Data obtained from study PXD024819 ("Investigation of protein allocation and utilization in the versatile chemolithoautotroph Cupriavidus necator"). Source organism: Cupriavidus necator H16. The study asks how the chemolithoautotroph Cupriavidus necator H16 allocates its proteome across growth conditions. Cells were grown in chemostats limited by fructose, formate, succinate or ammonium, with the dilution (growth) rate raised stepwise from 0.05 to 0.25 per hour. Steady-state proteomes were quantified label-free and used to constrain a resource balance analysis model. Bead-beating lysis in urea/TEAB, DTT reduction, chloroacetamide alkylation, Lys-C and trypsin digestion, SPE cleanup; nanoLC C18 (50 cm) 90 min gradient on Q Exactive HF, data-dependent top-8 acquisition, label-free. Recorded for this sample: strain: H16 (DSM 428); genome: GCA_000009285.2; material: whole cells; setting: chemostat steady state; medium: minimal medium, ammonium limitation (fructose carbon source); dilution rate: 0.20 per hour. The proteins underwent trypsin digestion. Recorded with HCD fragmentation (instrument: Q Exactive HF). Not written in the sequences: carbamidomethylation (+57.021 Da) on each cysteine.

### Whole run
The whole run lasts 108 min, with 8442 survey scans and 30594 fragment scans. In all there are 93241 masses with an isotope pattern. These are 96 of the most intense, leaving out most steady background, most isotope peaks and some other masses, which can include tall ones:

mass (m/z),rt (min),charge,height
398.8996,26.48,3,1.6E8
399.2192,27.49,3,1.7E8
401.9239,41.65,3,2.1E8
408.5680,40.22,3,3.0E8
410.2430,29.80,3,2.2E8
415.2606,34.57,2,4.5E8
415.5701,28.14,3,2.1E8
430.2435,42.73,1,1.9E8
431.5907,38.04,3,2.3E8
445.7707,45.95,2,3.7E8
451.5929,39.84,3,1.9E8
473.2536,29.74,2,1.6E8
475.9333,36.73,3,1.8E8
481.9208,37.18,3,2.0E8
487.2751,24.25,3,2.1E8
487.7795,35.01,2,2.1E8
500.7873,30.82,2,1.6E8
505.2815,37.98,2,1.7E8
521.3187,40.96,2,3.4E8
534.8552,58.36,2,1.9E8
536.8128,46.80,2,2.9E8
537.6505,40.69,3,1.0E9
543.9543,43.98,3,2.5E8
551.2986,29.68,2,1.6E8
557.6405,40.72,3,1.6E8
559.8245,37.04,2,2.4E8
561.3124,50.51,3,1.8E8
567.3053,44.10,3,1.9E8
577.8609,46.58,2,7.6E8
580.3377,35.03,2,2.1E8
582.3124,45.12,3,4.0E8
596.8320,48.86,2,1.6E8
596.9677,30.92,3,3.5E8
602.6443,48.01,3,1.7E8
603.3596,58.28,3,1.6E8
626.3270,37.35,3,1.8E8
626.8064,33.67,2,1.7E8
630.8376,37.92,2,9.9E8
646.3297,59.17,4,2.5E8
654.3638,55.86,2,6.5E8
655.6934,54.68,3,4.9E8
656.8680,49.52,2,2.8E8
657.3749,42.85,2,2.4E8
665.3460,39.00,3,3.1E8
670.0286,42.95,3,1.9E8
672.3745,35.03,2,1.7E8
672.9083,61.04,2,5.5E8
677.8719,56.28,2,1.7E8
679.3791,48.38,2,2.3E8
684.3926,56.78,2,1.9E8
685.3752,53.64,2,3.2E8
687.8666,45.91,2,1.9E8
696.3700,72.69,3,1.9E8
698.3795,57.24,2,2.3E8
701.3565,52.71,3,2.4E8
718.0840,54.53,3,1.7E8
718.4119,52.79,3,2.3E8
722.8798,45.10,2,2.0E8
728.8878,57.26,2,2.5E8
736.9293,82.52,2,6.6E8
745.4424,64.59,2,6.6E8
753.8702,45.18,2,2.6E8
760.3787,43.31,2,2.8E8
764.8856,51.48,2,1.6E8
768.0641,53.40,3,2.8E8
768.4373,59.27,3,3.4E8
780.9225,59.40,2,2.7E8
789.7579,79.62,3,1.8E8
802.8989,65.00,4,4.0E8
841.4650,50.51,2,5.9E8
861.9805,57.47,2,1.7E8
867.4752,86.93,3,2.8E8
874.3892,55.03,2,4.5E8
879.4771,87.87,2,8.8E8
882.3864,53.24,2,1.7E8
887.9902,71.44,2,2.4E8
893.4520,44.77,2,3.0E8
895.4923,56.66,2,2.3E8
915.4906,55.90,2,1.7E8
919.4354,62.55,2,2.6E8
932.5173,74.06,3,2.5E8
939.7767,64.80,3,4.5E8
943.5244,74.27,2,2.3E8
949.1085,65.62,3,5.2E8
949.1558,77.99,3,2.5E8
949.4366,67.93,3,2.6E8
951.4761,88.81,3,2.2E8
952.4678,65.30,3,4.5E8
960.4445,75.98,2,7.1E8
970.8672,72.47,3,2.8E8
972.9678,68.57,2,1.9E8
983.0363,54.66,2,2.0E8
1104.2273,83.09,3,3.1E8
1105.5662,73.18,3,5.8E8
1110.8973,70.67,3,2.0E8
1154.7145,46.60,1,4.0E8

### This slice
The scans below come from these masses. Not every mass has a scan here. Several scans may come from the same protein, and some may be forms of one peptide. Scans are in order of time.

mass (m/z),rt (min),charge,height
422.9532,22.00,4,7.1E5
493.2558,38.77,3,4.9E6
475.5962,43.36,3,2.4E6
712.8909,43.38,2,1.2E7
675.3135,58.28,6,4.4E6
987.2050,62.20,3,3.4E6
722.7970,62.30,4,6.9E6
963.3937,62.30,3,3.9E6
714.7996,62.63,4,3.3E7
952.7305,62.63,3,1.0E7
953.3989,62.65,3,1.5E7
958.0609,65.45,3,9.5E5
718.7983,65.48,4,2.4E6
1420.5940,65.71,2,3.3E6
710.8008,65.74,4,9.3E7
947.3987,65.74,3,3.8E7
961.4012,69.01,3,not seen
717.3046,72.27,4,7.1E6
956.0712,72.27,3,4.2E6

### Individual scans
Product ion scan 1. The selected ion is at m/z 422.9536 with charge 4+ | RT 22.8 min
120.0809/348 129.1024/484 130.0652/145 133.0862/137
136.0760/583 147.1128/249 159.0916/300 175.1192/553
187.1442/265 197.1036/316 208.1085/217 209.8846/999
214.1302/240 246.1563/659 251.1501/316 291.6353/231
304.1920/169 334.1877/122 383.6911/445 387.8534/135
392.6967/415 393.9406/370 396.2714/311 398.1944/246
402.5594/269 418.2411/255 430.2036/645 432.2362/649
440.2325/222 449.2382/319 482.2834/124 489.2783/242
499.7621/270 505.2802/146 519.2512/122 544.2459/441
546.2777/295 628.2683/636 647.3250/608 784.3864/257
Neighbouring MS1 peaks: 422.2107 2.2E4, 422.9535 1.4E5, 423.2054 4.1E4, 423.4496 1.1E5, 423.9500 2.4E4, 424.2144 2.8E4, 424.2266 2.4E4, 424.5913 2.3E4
Peaks accounted for: 175.12 is y1 +R; 246.16 is y2 +A; 432.24 is y3 +W; 546.28 is y4 +N; 647.33 is y5 +T; 784.39 is y6 +H; 392.70 is y6 2+; 449.24 is y7 2+ +L; 499.76 is y8 2+ +T; 214.13 is b2 +GR; 430.20 is b4 +TN(deam); 544.25 is b5 +N; 208.11 is y3-NH3 2+; 383.69 is y6-H2O 2+; 440.23 is y7-H2O 2+; 197.10 is b2-NH3; 251.15 is internal-LH; 159.09 is imm. W
Peptide call: GRTN(deam)NM(ox)TLHTNWAR
Reliability: fair
Close rivals: GRTNN(deam)M(ox)TLHTNWAR - speculative
Positional isomers that this scan does not fully resolve.
Source protein: NAD-reducing hydrogenase HoxS subunit beta (hoxH, P22320)

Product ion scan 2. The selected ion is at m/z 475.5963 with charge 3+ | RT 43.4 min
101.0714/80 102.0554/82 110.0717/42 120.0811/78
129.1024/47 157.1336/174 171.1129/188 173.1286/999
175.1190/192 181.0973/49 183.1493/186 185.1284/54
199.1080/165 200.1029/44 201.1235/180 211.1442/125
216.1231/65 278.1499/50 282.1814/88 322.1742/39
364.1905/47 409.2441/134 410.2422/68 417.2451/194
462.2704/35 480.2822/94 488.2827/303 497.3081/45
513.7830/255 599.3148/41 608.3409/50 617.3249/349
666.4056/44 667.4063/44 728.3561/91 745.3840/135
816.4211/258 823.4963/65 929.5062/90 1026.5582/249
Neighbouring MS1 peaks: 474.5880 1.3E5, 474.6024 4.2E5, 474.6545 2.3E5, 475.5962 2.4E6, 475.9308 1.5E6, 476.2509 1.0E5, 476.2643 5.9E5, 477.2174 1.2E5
Peaks accounted for: 175.12 is y1 +R; 417.25 is y3 +LE; 488.28 is y4 +A; 617.32 is y5 +E; 745.38 is y6 +Q; 816.42 is y7 +A; 929.51 is y8 +L; 1026.56 is y9 +P; 513.78 is y9 2+; 201.12 is b2 +SL; 599.31 is y5-H2O; 728.36 is y6-NH3; 364.19 is y6-H2O 2+; 173.13 is a2; 157.13 is internal-LA-CO; 171.11 is internal-PT-CO; 181.10 is internal-PT-H2O; 183.15 is internal-LP-CO; 185.13 is internal-LA; 199.11 is internal-PT; 200.10 is internal-AQ; 211.14 is internal-LP; 282.18 is internal-PLA; 409.24 is internal-LPTP; 410.24 is internal-PLAQ; 480.28 is internal-PTPLA; 608.34 is internal-PTPLAQ; 101.07 is imm. Q; 102.06 is imm. E
Peptide call: SLPTPLAQEALER
Reliability: firm
Source protein: NAD-reducing hydrogenase HoxS subunit beta (hoxH, P22320)

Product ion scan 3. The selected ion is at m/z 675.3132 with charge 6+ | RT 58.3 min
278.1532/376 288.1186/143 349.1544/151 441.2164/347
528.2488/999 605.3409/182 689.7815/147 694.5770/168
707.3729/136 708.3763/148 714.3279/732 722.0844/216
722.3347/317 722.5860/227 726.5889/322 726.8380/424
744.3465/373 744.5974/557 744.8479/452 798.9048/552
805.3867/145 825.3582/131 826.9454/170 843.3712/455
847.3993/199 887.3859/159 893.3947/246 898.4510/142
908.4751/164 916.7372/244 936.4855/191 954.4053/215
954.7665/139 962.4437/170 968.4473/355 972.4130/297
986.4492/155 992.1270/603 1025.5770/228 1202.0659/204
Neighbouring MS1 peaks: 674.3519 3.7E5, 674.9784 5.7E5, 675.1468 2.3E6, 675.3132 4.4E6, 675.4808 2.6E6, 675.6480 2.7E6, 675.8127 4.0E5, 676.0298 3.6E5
Peaks accounted for: 278.15 is y2 +MK; 441.22 is y3 +Y; 528.25 is y4 +S; 714.33 is y5 +W; 843.37 is y6 +E; 972.41 is y7 +E; 798.90 is b13 2+; 1202.07 is b19 2+; 847.40 is b20 3+ +H; 968.45 is b23 3+ +FSE; 992.13 is b24 3+ +A; 349.15 is y5-NH3 2+; 825.36 is y6-H2O; 954.41 is y7-H2O; 288.12 is internal-SEA
Peptide call: IIDDDKHIVREFDYHDYLDHFSEAVEEWSYMK as its M+2 isotope
Reliability: good
Source protein: NAD-reducing hydrogenase HoxS subunit beta (hoxH, P22320)

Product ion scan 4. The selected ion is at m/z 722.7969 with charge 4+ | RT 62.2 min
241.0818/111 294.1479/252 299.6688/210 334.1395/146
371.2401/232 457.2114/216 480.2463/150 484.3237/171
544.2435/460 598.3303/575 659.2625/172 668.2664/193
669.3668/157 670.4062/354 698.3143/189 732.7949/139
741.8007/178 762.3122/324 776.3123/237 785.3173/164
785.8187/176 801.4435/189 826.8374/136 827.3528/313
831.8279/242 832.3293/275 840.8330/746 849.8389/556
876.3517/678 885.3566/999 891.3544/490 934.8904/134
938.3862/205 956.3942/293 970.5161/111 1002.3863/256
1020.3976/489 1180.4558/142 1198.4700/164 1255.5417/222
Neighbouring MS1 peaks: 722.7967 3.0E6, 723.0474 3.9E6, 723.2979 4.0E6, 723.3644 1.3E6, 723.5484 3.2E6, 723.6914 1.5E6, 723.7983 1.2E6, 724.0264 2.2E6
Peaks accounted for: 294.15 is y2 +M(ox)K; 457.21 is y3 +Y; 544.24 is y4 +S; 762.31 is y5 +W(diox); 891.35 is y6 +E; 1020.40 is y7 +E; 1198.47 is b9; 668.27 is b10 2+ +H; 741.80 is b11 2+ +F; 785.32 is b12 2+ +S; 849.84 is b13 2+ +E; 885.36 is b14 2+ +A; 934.89 is b15 2+ +V; 480.25 is y4-CH4SO; 698.31 is y5-CH4SO; 827.35 is y6-CH4SO; 956.39 is y7-CH4SO; 1002.39 is y7-H2O; 1255.54 is y10-CH4SO; 1180.46 is b9-H2O; 659.26 is b10-H2O 2+; 732.79 is b11-H2O 2+; 776.31 is b12-H2O 2+; 840.83 is b13-H2O 2+; 876.35 is b14-H2O 2+; 785.82 is b12 2+ M+1
Peptide call: EFDYHDYLDHFSEAVEEW(diox)SYM(ox)K
Reliability: good
Source protein: NAD-reducing hydrogenase HoxS subunit beta (hoxH, P22320)

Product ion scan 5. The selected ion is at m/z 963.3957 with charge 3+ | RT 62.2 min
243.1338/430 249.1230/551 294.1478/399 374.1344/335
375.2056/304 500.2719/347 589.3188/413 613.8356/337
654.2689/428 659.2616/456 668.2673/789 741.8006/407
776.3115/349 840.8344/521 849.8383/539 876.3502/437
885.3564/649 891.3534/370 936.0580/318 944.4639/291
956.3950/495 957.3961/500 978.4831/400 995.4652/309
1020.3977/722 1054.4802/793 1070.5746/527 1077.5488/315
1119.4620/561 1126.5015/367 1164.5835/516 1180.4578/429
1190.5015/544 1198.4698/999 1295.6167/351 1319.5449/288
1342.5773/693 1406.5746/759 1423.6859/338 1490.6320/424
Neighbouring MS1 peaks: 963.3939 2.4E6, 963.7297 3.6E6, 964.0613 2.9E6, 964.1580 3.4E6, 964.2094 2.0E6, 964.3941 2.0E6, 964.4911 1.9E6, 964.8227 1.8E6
Peaks accounted for: 294.15 is y2 +M(ox)K; 891.35 is y6; 1020.40 is y7 +E; 1119.46 is y8 +V; 1190.50 is y9 +A; 1319.54 is y10 +E; 1406.57 is y11 +S; 1198.47 is b9; 668.27 is b10 2+ +H; 741.80 is b11 2+ +F; 849.84 is b13 2+ +SE; 885.36 is b14 2+ +A; 956.40 is y7-CH4SO; 1126.50 is y9-CH4SO; 1342.58 is y11-CH4SO; 374.13 is b3-H2O; 1180.46 is b9-H2O; 659.26 is b10-H2O 2+; 776.31 is b12-H2O 2+; 840.83 is b13-H2O 2+; 876.35 is b14-H2O 2+; 249.12 is a2; 957.40 is precursor-H2O 3+
Peptide call: EFDYHDYLDHFSEAVEEW(diox)SYM(ox)K
Reliability: speculative
Source protein: NAD-reducing hydrogenase HoxS subunit beta (hoxH, P22320), if the peptide is right

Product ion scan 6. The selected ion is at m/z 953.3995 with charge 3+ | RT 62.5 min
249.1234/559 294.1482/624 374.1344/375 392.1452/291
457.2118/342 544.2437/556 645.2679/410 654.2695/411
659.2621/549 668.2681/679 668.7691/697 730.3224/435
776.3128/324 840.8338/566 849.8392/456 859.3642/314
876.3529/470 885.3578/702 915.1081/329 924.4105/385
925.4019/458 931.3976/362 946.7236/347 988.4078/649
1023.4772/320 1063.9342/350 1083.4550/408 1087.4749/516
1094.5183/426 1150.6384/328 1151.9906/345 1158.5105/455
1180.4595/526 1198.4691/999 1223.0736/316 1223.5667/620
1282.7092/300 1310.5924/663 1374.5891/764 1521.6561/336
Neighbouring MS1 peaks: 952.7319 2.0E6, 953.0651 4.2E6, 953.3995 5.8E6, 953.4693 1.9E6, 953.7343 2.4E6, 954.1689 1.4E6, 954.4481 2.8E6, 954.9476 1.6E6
Peaks accounted for: 294.15 is y2 +M(ox)K; 457.21 is y3 +Y; 544.24 is y4 +S; 730.32 is y5 +W; 859.36 is y6 +E; 988.41 is y7 +E; 1087.47 is y8 +V; 1158.51 is y9 +A; 1374.59 is y11 +SE; 1521.66 is y12 +F; 392.15 is b3 +EFD; 1198.47 is b9; 668.27 is b10 2+ +H; 849.84 is b13 2+ +FSE; 885.36 is b14 2+ +A; 1063.93 is b17 2+ +VEE; 924.41 is y7-CH4SO; 1023.48 is y8-CH4SO; 1094.52 is y9-CH4SO; 1310.59 is y11-CH4SO; 374.13 is b3-H2O; 1180.46 is b9-H2O; 659.26 is b10-H2O 2+; 776.31 is b12-H2O 2+; 840.83 is b13-H2O 2+; 876.35 is b14-H2O 2+; 249.12 is a2; 931.40 is precursor-CH4SO 3+; 946.72 is precursor-H2O 3+; 668.77 is b10 2+ M+1
Peptide call: EFDYHDYLDHFSEAVEEWSYM(ox)K as its M+2 isotope
Reliability: firm
Source protein: NAD-reducing hydrogenase HoxS subunit beta (hoxH, P22320)

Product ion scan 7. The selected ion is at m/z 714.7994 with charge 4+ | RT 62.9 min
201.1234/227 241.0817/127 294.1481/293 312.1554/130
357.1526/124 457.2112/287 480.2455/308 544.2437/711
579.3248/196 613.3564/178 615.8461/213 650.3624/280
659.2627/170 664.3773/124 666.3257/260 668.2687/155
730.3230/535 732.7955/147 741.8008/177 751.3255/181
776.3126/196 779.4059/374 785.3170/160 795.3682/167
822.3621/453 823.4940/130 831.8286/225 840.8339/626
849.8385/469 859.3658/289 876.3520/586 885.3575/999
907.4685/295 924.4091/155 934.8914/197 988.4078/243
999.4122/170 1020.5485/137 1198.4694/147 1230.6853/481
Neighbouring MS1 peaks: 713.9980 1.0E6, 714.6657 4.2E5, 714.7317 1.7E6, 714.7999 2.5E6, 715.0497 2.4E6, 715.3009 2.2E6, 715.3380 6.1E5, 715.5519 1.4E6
Relative to scan 4, this peptide measures about 31.99 Da lighter. Recurring here: scan 4's b11 2+, b12 2+, b13 2+, b14 2+, b15 2+, y2, y3 and y4. Shifted by that mass: that scan's y5 to 730.32, y6 to 859.37, y7 to 988.41.
Peaks accounted for: 294.15 is y2 +M(ox)K; 457.21 is y3 +Y; 544.24 is y4 +S; 730.32 is y5 +W; 859.37 is y6 +E; 988.41 is y7 +E; 1198.47 is b9; 668.27 is b10 2+ +H; 741.80 is b11 2+ +F; 785.32 is b12 2+ +S; 849.84 is b13 2+ +E; 885.36 is b14 2+ +A; 934.89 is b15 2+ +V; 999.41 is b16 2+ +E; 480.25 is y4-CH4SO; 666.33 is y5-CH4SO; 357.15 is y5-NH3 2+; 795.37 is y6-CH4SO; 924.41 is y7-CH4SO; 659.26 is b10-H2O 2+; 732.80 is b11-H2O 2+; 776.31 is b12-H2O 2+; 840.83 is b13-H2O 2+; 876.35 is b14-H2O 2+
Peptide call: EFDYHDYLDHFSEAVEEWSYM(ox)K
Reliability: firm
Source protein: NAD-reducing hydrogenase HoxS subunit beta (hoxH, P22320)

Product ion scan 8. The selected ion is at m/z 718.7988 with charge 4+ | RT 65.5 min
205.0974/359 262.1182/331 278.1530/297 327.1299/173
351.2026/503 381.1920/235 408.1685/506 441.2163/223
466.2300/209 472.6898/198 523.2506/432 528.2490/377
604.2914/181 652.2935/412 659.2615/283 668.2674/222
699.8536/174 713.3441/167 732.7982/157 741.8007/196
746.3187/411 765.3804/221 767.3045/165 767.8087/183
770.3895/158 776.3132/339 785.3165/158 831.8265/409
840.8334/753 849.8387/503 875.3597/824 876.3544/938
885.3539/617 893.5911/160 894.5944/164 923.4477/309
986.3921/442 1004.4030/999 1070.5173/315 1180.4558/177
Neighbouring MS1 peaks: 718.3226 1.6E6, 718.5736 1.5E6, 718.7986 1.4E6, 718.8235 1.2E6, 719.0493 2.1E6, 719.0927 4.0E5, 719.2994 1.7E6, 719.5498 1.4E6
Compared with scan 4, the neutral mass is about 15.99 Da lighter. Recurring here: that scan's b10 2+, b11 2+, b12 2+, b13 2+ and b14 2+. Shifted by that mass: that scan's y2 to 278.15, y3 to 441.22, y4 to 528.25, y5 to 746.32, y6 to 875.36.
Peaks accounted for: 278.15 is y2 +MK; 441.22 is y3 +Y; 528.25 is y4 +S; 746.32 is y5 +W(diox); 875.36 is y6 +E; 1004.40 is y7 +E; 668.27 is b10 2+; 741.80 is b11 2+ +F; 785.32 is b12 2+ +S; 849.84 is b13 2+ +E; 885.35 is b14 2+ +A; 986.39 is y7-H2O; 1180.46 is b9-H2O; 659.26 is b10-H2O 2+; 732.80 is b11-H2O 2+; 776.31 is b12-H2O 2+; 840.83 is b13-H2O 2+; 876.35 is b14-H2O 2+
Peptide call: EFDYHDYLDHFSEAVEEW(diox)SYMK
Reliability: good
Source protein: NAD-reducing hydrogenase HoxS subunit beta (hoxH, P22320)

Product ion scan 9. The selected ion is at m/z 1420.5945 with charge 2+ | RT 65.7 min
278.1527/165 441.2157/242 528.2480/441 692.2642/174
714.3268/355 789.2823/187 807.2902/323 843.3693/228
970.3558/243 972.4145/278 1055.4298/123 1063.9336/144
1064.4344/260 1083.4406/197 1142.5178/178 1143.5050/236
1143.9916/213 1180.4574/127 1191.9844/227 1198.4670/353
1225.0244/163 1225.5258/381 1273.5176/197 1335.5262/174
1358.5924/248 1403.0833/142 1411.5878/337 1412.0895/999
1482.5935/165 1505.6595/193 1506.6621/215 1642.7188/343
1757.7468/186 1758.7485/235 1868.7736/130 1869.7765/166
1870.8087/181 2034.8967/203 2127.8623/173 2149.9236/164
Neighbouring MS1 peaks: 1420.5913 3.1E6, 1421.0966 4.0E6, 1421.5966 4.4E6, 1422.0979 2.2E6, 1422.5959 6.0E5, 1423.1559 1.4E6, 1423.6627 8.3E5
Compared with scan 7, this peptide measures about 15.99 Da lighter. The peaks in common include that scan's b9. Shifted by that mass: that scan's y2 to 278.15, y3 to 441.22, y4 to 528.25, y5 to 714.33, y6 to 843.37.
Peaks accounted for: 278.15 is y2 +MK; 441.22 is y3 +Y; 528.25 is y4 +S; 714.33 is y5 +W; 843.37 is y6 +E; 972.41 is y7 +E; 1142.52 is y9 +AV; 1358.59 is y11 +SE; 1505.66 is y12 +F; 1642.72 is y13 +H; 1757.75 is y14 +D; 1225.02 is y19 2+; 692.26 is b5; 807.29 is b6 +D; 970.36 is b7 +Y; 1083.44 is b8 +L; 1198.47 is b9 +D; 1335.53 is b10 +H; 1482.59 is b11 +F; 1868.77 is b15; 1063.93 is b17 2+ +EE; 789.28 is b6-H2O; 1180.46 is b9-H2O; 1411.59 is precursor-H2O 2+; 1412.09 is precursor-NH3 2+; 1064.43 is b17 2+ M+1; 1225.53 is y19 2+ M+1; 1506.66 is y12 M+1; 1758.75 is y14 M+1; 1869.78 is b15 M+1
Peptide call: EFDYHDYLDHFSEAVEEWSYMK
Reliability: firm
Source protein: NAD-reducing hydrogenase HoxS subunit beta (hoxH, P22320)

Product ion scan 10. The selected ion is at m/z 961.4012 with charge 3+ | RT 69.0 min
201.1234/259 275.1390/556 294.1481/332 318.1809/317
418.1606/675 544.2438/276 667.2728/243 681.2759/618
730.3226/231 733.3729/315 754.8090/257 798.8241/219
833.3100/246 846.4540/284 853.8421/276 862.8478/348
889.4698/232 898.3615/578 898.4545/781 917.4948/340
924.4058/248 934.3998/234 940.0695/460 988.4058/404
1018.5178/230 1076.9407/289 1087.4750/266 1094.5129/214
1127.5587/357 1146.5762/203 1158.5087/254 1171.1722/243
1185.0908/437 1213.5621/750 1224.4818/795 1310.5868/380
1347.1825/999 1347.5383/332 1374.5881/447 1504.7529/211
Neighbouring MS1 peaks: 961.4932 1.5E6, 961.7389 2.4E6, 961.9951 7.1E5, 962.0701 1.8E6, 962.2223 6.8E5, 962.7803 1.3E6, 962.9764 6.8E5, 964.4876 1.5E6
Compared with scan 7, the neutral mass is about 26.01 Da heavier. Shared peaks include scan 7's y2, y4, y5 and y7. Shifted by that mass, divided by the ion's charge: that scan's b9 to 1224.48, b10 2+ to 681.28, b11 2+ to 754.81, b13 2+ to 862.85, b14 2+ to 898.36.
Peaks accounted for: 294.15 is y2 +M(ox)K; 544.24 is y4 +SY; 730.32 is y5 +W; 988.41 is y7 +EE; 1087.48 is y8 +V; 1158.51 is y9 +A; 1374.59 is y11 +SE; 418.16 is b3 +(+26)-EFD; 833.31 is b6 +YHD; 1224.48 is b9 +YLD; 681.28 is b10 2+ +H; 754.81 is b11 2+ +F; 862.85 is b13 2+ +SE; 898.36 is b14 2+ +A; 1076.94 is b17 2+ +VEE; 924.41 is y7-CH4SO; 1094.51 is y9-CH4SO; 1310.59 is y11-CH4SO; 853.84 is b13-H2O 2+; 275.14 is a2; 940.07 is precursor-CH4SO 3+
Peptide call: (+26)-EFDYHDYLDHFSEAVEEWSYM(ox)K
Reliability: fair
Source protein: NAD-reducing hydrogenase HoxS subunit beta (hoxH, P22320), if the peptide is right

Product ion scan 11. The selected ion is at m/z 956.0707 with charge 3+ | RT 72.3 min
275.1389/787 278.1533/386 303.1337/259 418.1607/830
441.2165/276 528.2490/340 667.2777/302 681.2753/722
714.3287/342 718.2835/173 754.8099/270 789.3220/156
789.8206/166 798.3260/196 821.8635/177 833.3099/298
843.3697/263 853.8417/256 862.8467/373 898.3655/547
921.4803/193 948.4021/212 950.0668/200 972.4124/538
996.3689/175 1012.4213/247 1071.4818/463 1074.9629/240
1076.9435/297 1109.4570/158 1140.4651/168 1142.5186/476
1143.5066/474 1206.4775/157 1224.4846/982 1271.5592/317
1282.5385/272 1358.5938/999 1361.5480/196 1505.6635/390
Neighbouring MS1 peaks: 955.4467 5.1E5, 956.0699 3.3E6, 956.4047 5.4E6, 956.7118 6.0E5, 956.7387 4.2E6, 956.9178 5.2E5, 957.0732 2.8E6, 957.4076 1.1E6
Against scan 9, this peptide measures about 26.02 Da heavier. Shared peaks include scan 9's y3, y4, y5, y6, y7, y9, y11 and y12. Shifted by that mass: that scan's b5 to 718.28, b6 to 833.31, b7 to 996.37, b8 to 1109.46, b9 to 1224.48.
Peaks accounted for: 278.15 is y2 +MK; 441.22 is y3 +Y; 528.25 is y4 +S; 714.33 is y5 +W; 843.37 is y6 +E; 972.41 is y7 +E; 1071.48 is y8 +V; 1142.52 is y9 +A; 1271.56 is y10 +E; 1358.59 is y11 +S; 1505.66 is y12 +F; 821.86 is y13 2+ +H; 1074.96 is y17 2+; 1282.54 is y20 2+ +DYH; 303.13 is b2 +(+26)-EF; 418.16 is b3 +D; 718.28 is b5 +YH; 833.31 is b6 +D; 996.37 is b7 +Y; 1109.46 is b8 +L; 1224.48 is b9 +D; 1361.55 is b10 +H; 681.28 is b10 2+; 754.81 is b11 2+ +F; 798.33 is b12 2+ +S; 862.85 is b13 2+ +E; 898.37 is b14 2+ +A; 1012.42 is b16 2+ +VE; 1076.94 is b17 2+ +E; 1206.48 is b9-H2O; 789.32 is b12-H2O 2+; 853.84 is b13-H2O 2+; 275.14 is a2; 950.07 is precursor-H2O 3+; 789.82 is b12-H2O 2+ M+1
Peptide call: (+26)-EFDYHDYLDHFSEAVEEWSYMK
Reliability: good
Source protein: NAD-reducing hydrogenase HoxS subunit beta (hoxH, P22320)

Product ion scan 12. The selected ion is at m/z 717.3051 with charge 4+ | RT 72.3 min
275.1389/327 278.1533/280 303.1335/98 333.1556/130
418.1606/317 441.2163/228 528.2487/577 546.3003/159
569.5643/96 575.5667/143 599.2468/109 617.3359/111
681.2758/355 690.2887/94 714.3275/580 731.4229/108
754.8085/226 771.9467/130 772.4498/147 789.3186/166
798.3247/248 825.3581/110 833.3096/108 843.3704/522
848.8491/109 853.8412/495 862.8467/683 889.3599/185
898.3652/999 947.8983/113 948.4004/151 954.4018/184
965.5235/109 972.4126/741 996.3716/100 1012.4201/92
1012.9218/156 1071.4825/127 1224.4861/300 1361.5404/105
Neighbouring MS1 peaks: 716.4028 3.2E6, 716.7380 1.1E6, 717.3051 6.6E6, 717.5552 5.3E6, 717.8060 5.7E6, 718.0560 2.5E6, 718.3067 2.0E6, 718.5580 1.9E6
The same neutral mass as scan 11, in a different charge state and at about the same time. Shared peaks include that scan's b16 2+, y2, y3, y4, y5, y6, y7 and y8.
Peaks accounted for: 278.15 is y2 +MK; 441.22 is y3 +Y; 528.25 is y4 +S; 714.33 is y5 +W; 843.37 is y6 +E; 972.41 is y7 +E; 1071.48 is y8 +V; 303.13 is b2 +(+26)-EF; 418.16 is b3 +D; 833.31 is b6 +YHD; 996.37 is b7 +Y; 1224.49 is b9 +LD; 1361.54 is b10 +H; 681.28 is b10 2+; 754.81 is b11 2+ +F; 798.32 is b12 2+ +S; 862.85 is b13 2+ +E; 575.57 is b13 3+; 898.37 is b14 2+ +A; 599.25 is b14 3+; 947.90 is b15 2+ +V; 1012.42 is b16 2+ +E; 825.36 is y6-H2O; 954.40 is y7-H2O; 789.32 is b12-H2O 2+; 853.84 is b13-H2O 2+; 889.36 is b14-H2O 2+; 275.14 is a2; 948.40 is b15 2+ M+1; 1012.92 is b16 2+ M+1
Peptide call: (+26)-EFDYHDYLDHFSEAVEEWSYMK
Reliability: good
Source protein: NAD-reducing hydrogenase HoxS subunit beta (hoxH, P22320)

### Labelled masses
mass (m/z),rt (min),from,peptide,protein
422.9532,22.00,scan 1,GRTN(deam)NM(ox)TLHTNWAR (site uncertain),hoxH
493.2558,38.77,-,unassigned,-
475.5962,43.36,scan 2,SLPTPLAQEALER,hoxH
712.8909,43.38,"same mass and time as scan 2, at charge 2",SLPTPLAQEALER,hoxH
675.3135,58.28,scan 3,IIDDDKHIVREFDYHDYLDHFSEAVEEWSYMK as its M+2 isotope,hoxH
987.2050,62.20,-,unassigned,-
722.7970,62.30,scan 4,EFDYHDYLDHFSEAVEEW(diox)SYM(ox)K,hoxH
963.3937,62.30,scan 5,EFDYHDYLDHFSEAVEEW(diox)SYM(ox)K (only a guess),"hoxH, if the peptide is right"
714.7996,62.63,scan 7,EFDYHDYLDHFSEAVEEWSYM(ox)K,hoxH
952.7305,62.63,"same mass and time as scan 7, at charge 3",EFDYHDYLDHFSEAVEEWSYM(ox)K,hoxH
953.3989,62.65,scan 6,EFDYHDYLDHFSEAVEEWSYM(ox)K as its M+2 isotope,hoxH
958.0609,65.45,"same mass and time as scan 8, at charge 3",EFDYHDYLDHFSEAVEEW(diox)SYMK,hoxH
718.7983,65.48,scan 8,EFDYHDYLDHFSEAVEEW(diox)SYMK,hoxH
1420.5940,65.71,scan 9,EFDYHDYLDHFSEAVEEWSYMK,hoxH
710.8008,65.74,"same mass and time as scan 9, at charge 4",EFDYHDYLDHFSEAVEEWSYMK,hoxH
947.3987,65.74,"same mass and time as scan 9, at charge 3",EFDYHDYLDHFSEAVEEWSYMK,hoxH
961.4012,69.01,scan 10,(+26)-EFDYHDYLDHFSEAVEEWSYM(ox)K (uncertain),"hoxH, if the peptide is right"
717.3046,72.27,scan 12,(+26)-EFDYHDYLDHFSEAVEEWSYMK,hoxH
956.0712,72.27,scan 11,(+26)-EFDYHDYLDHFSEAVEEWSYMK,hoxH

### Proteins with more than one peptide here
- Scans 1, 2, 3, 4, 6, 7, 8, 9, 11 and 12: 4 peptides of NAD-reducing hydrogenase HoxS subunit beta (hoxH, P22320). These scans cover residues 255-286, 313-325 and 332-345 of its 488 residues. Scans 5 and 10 may belong here too.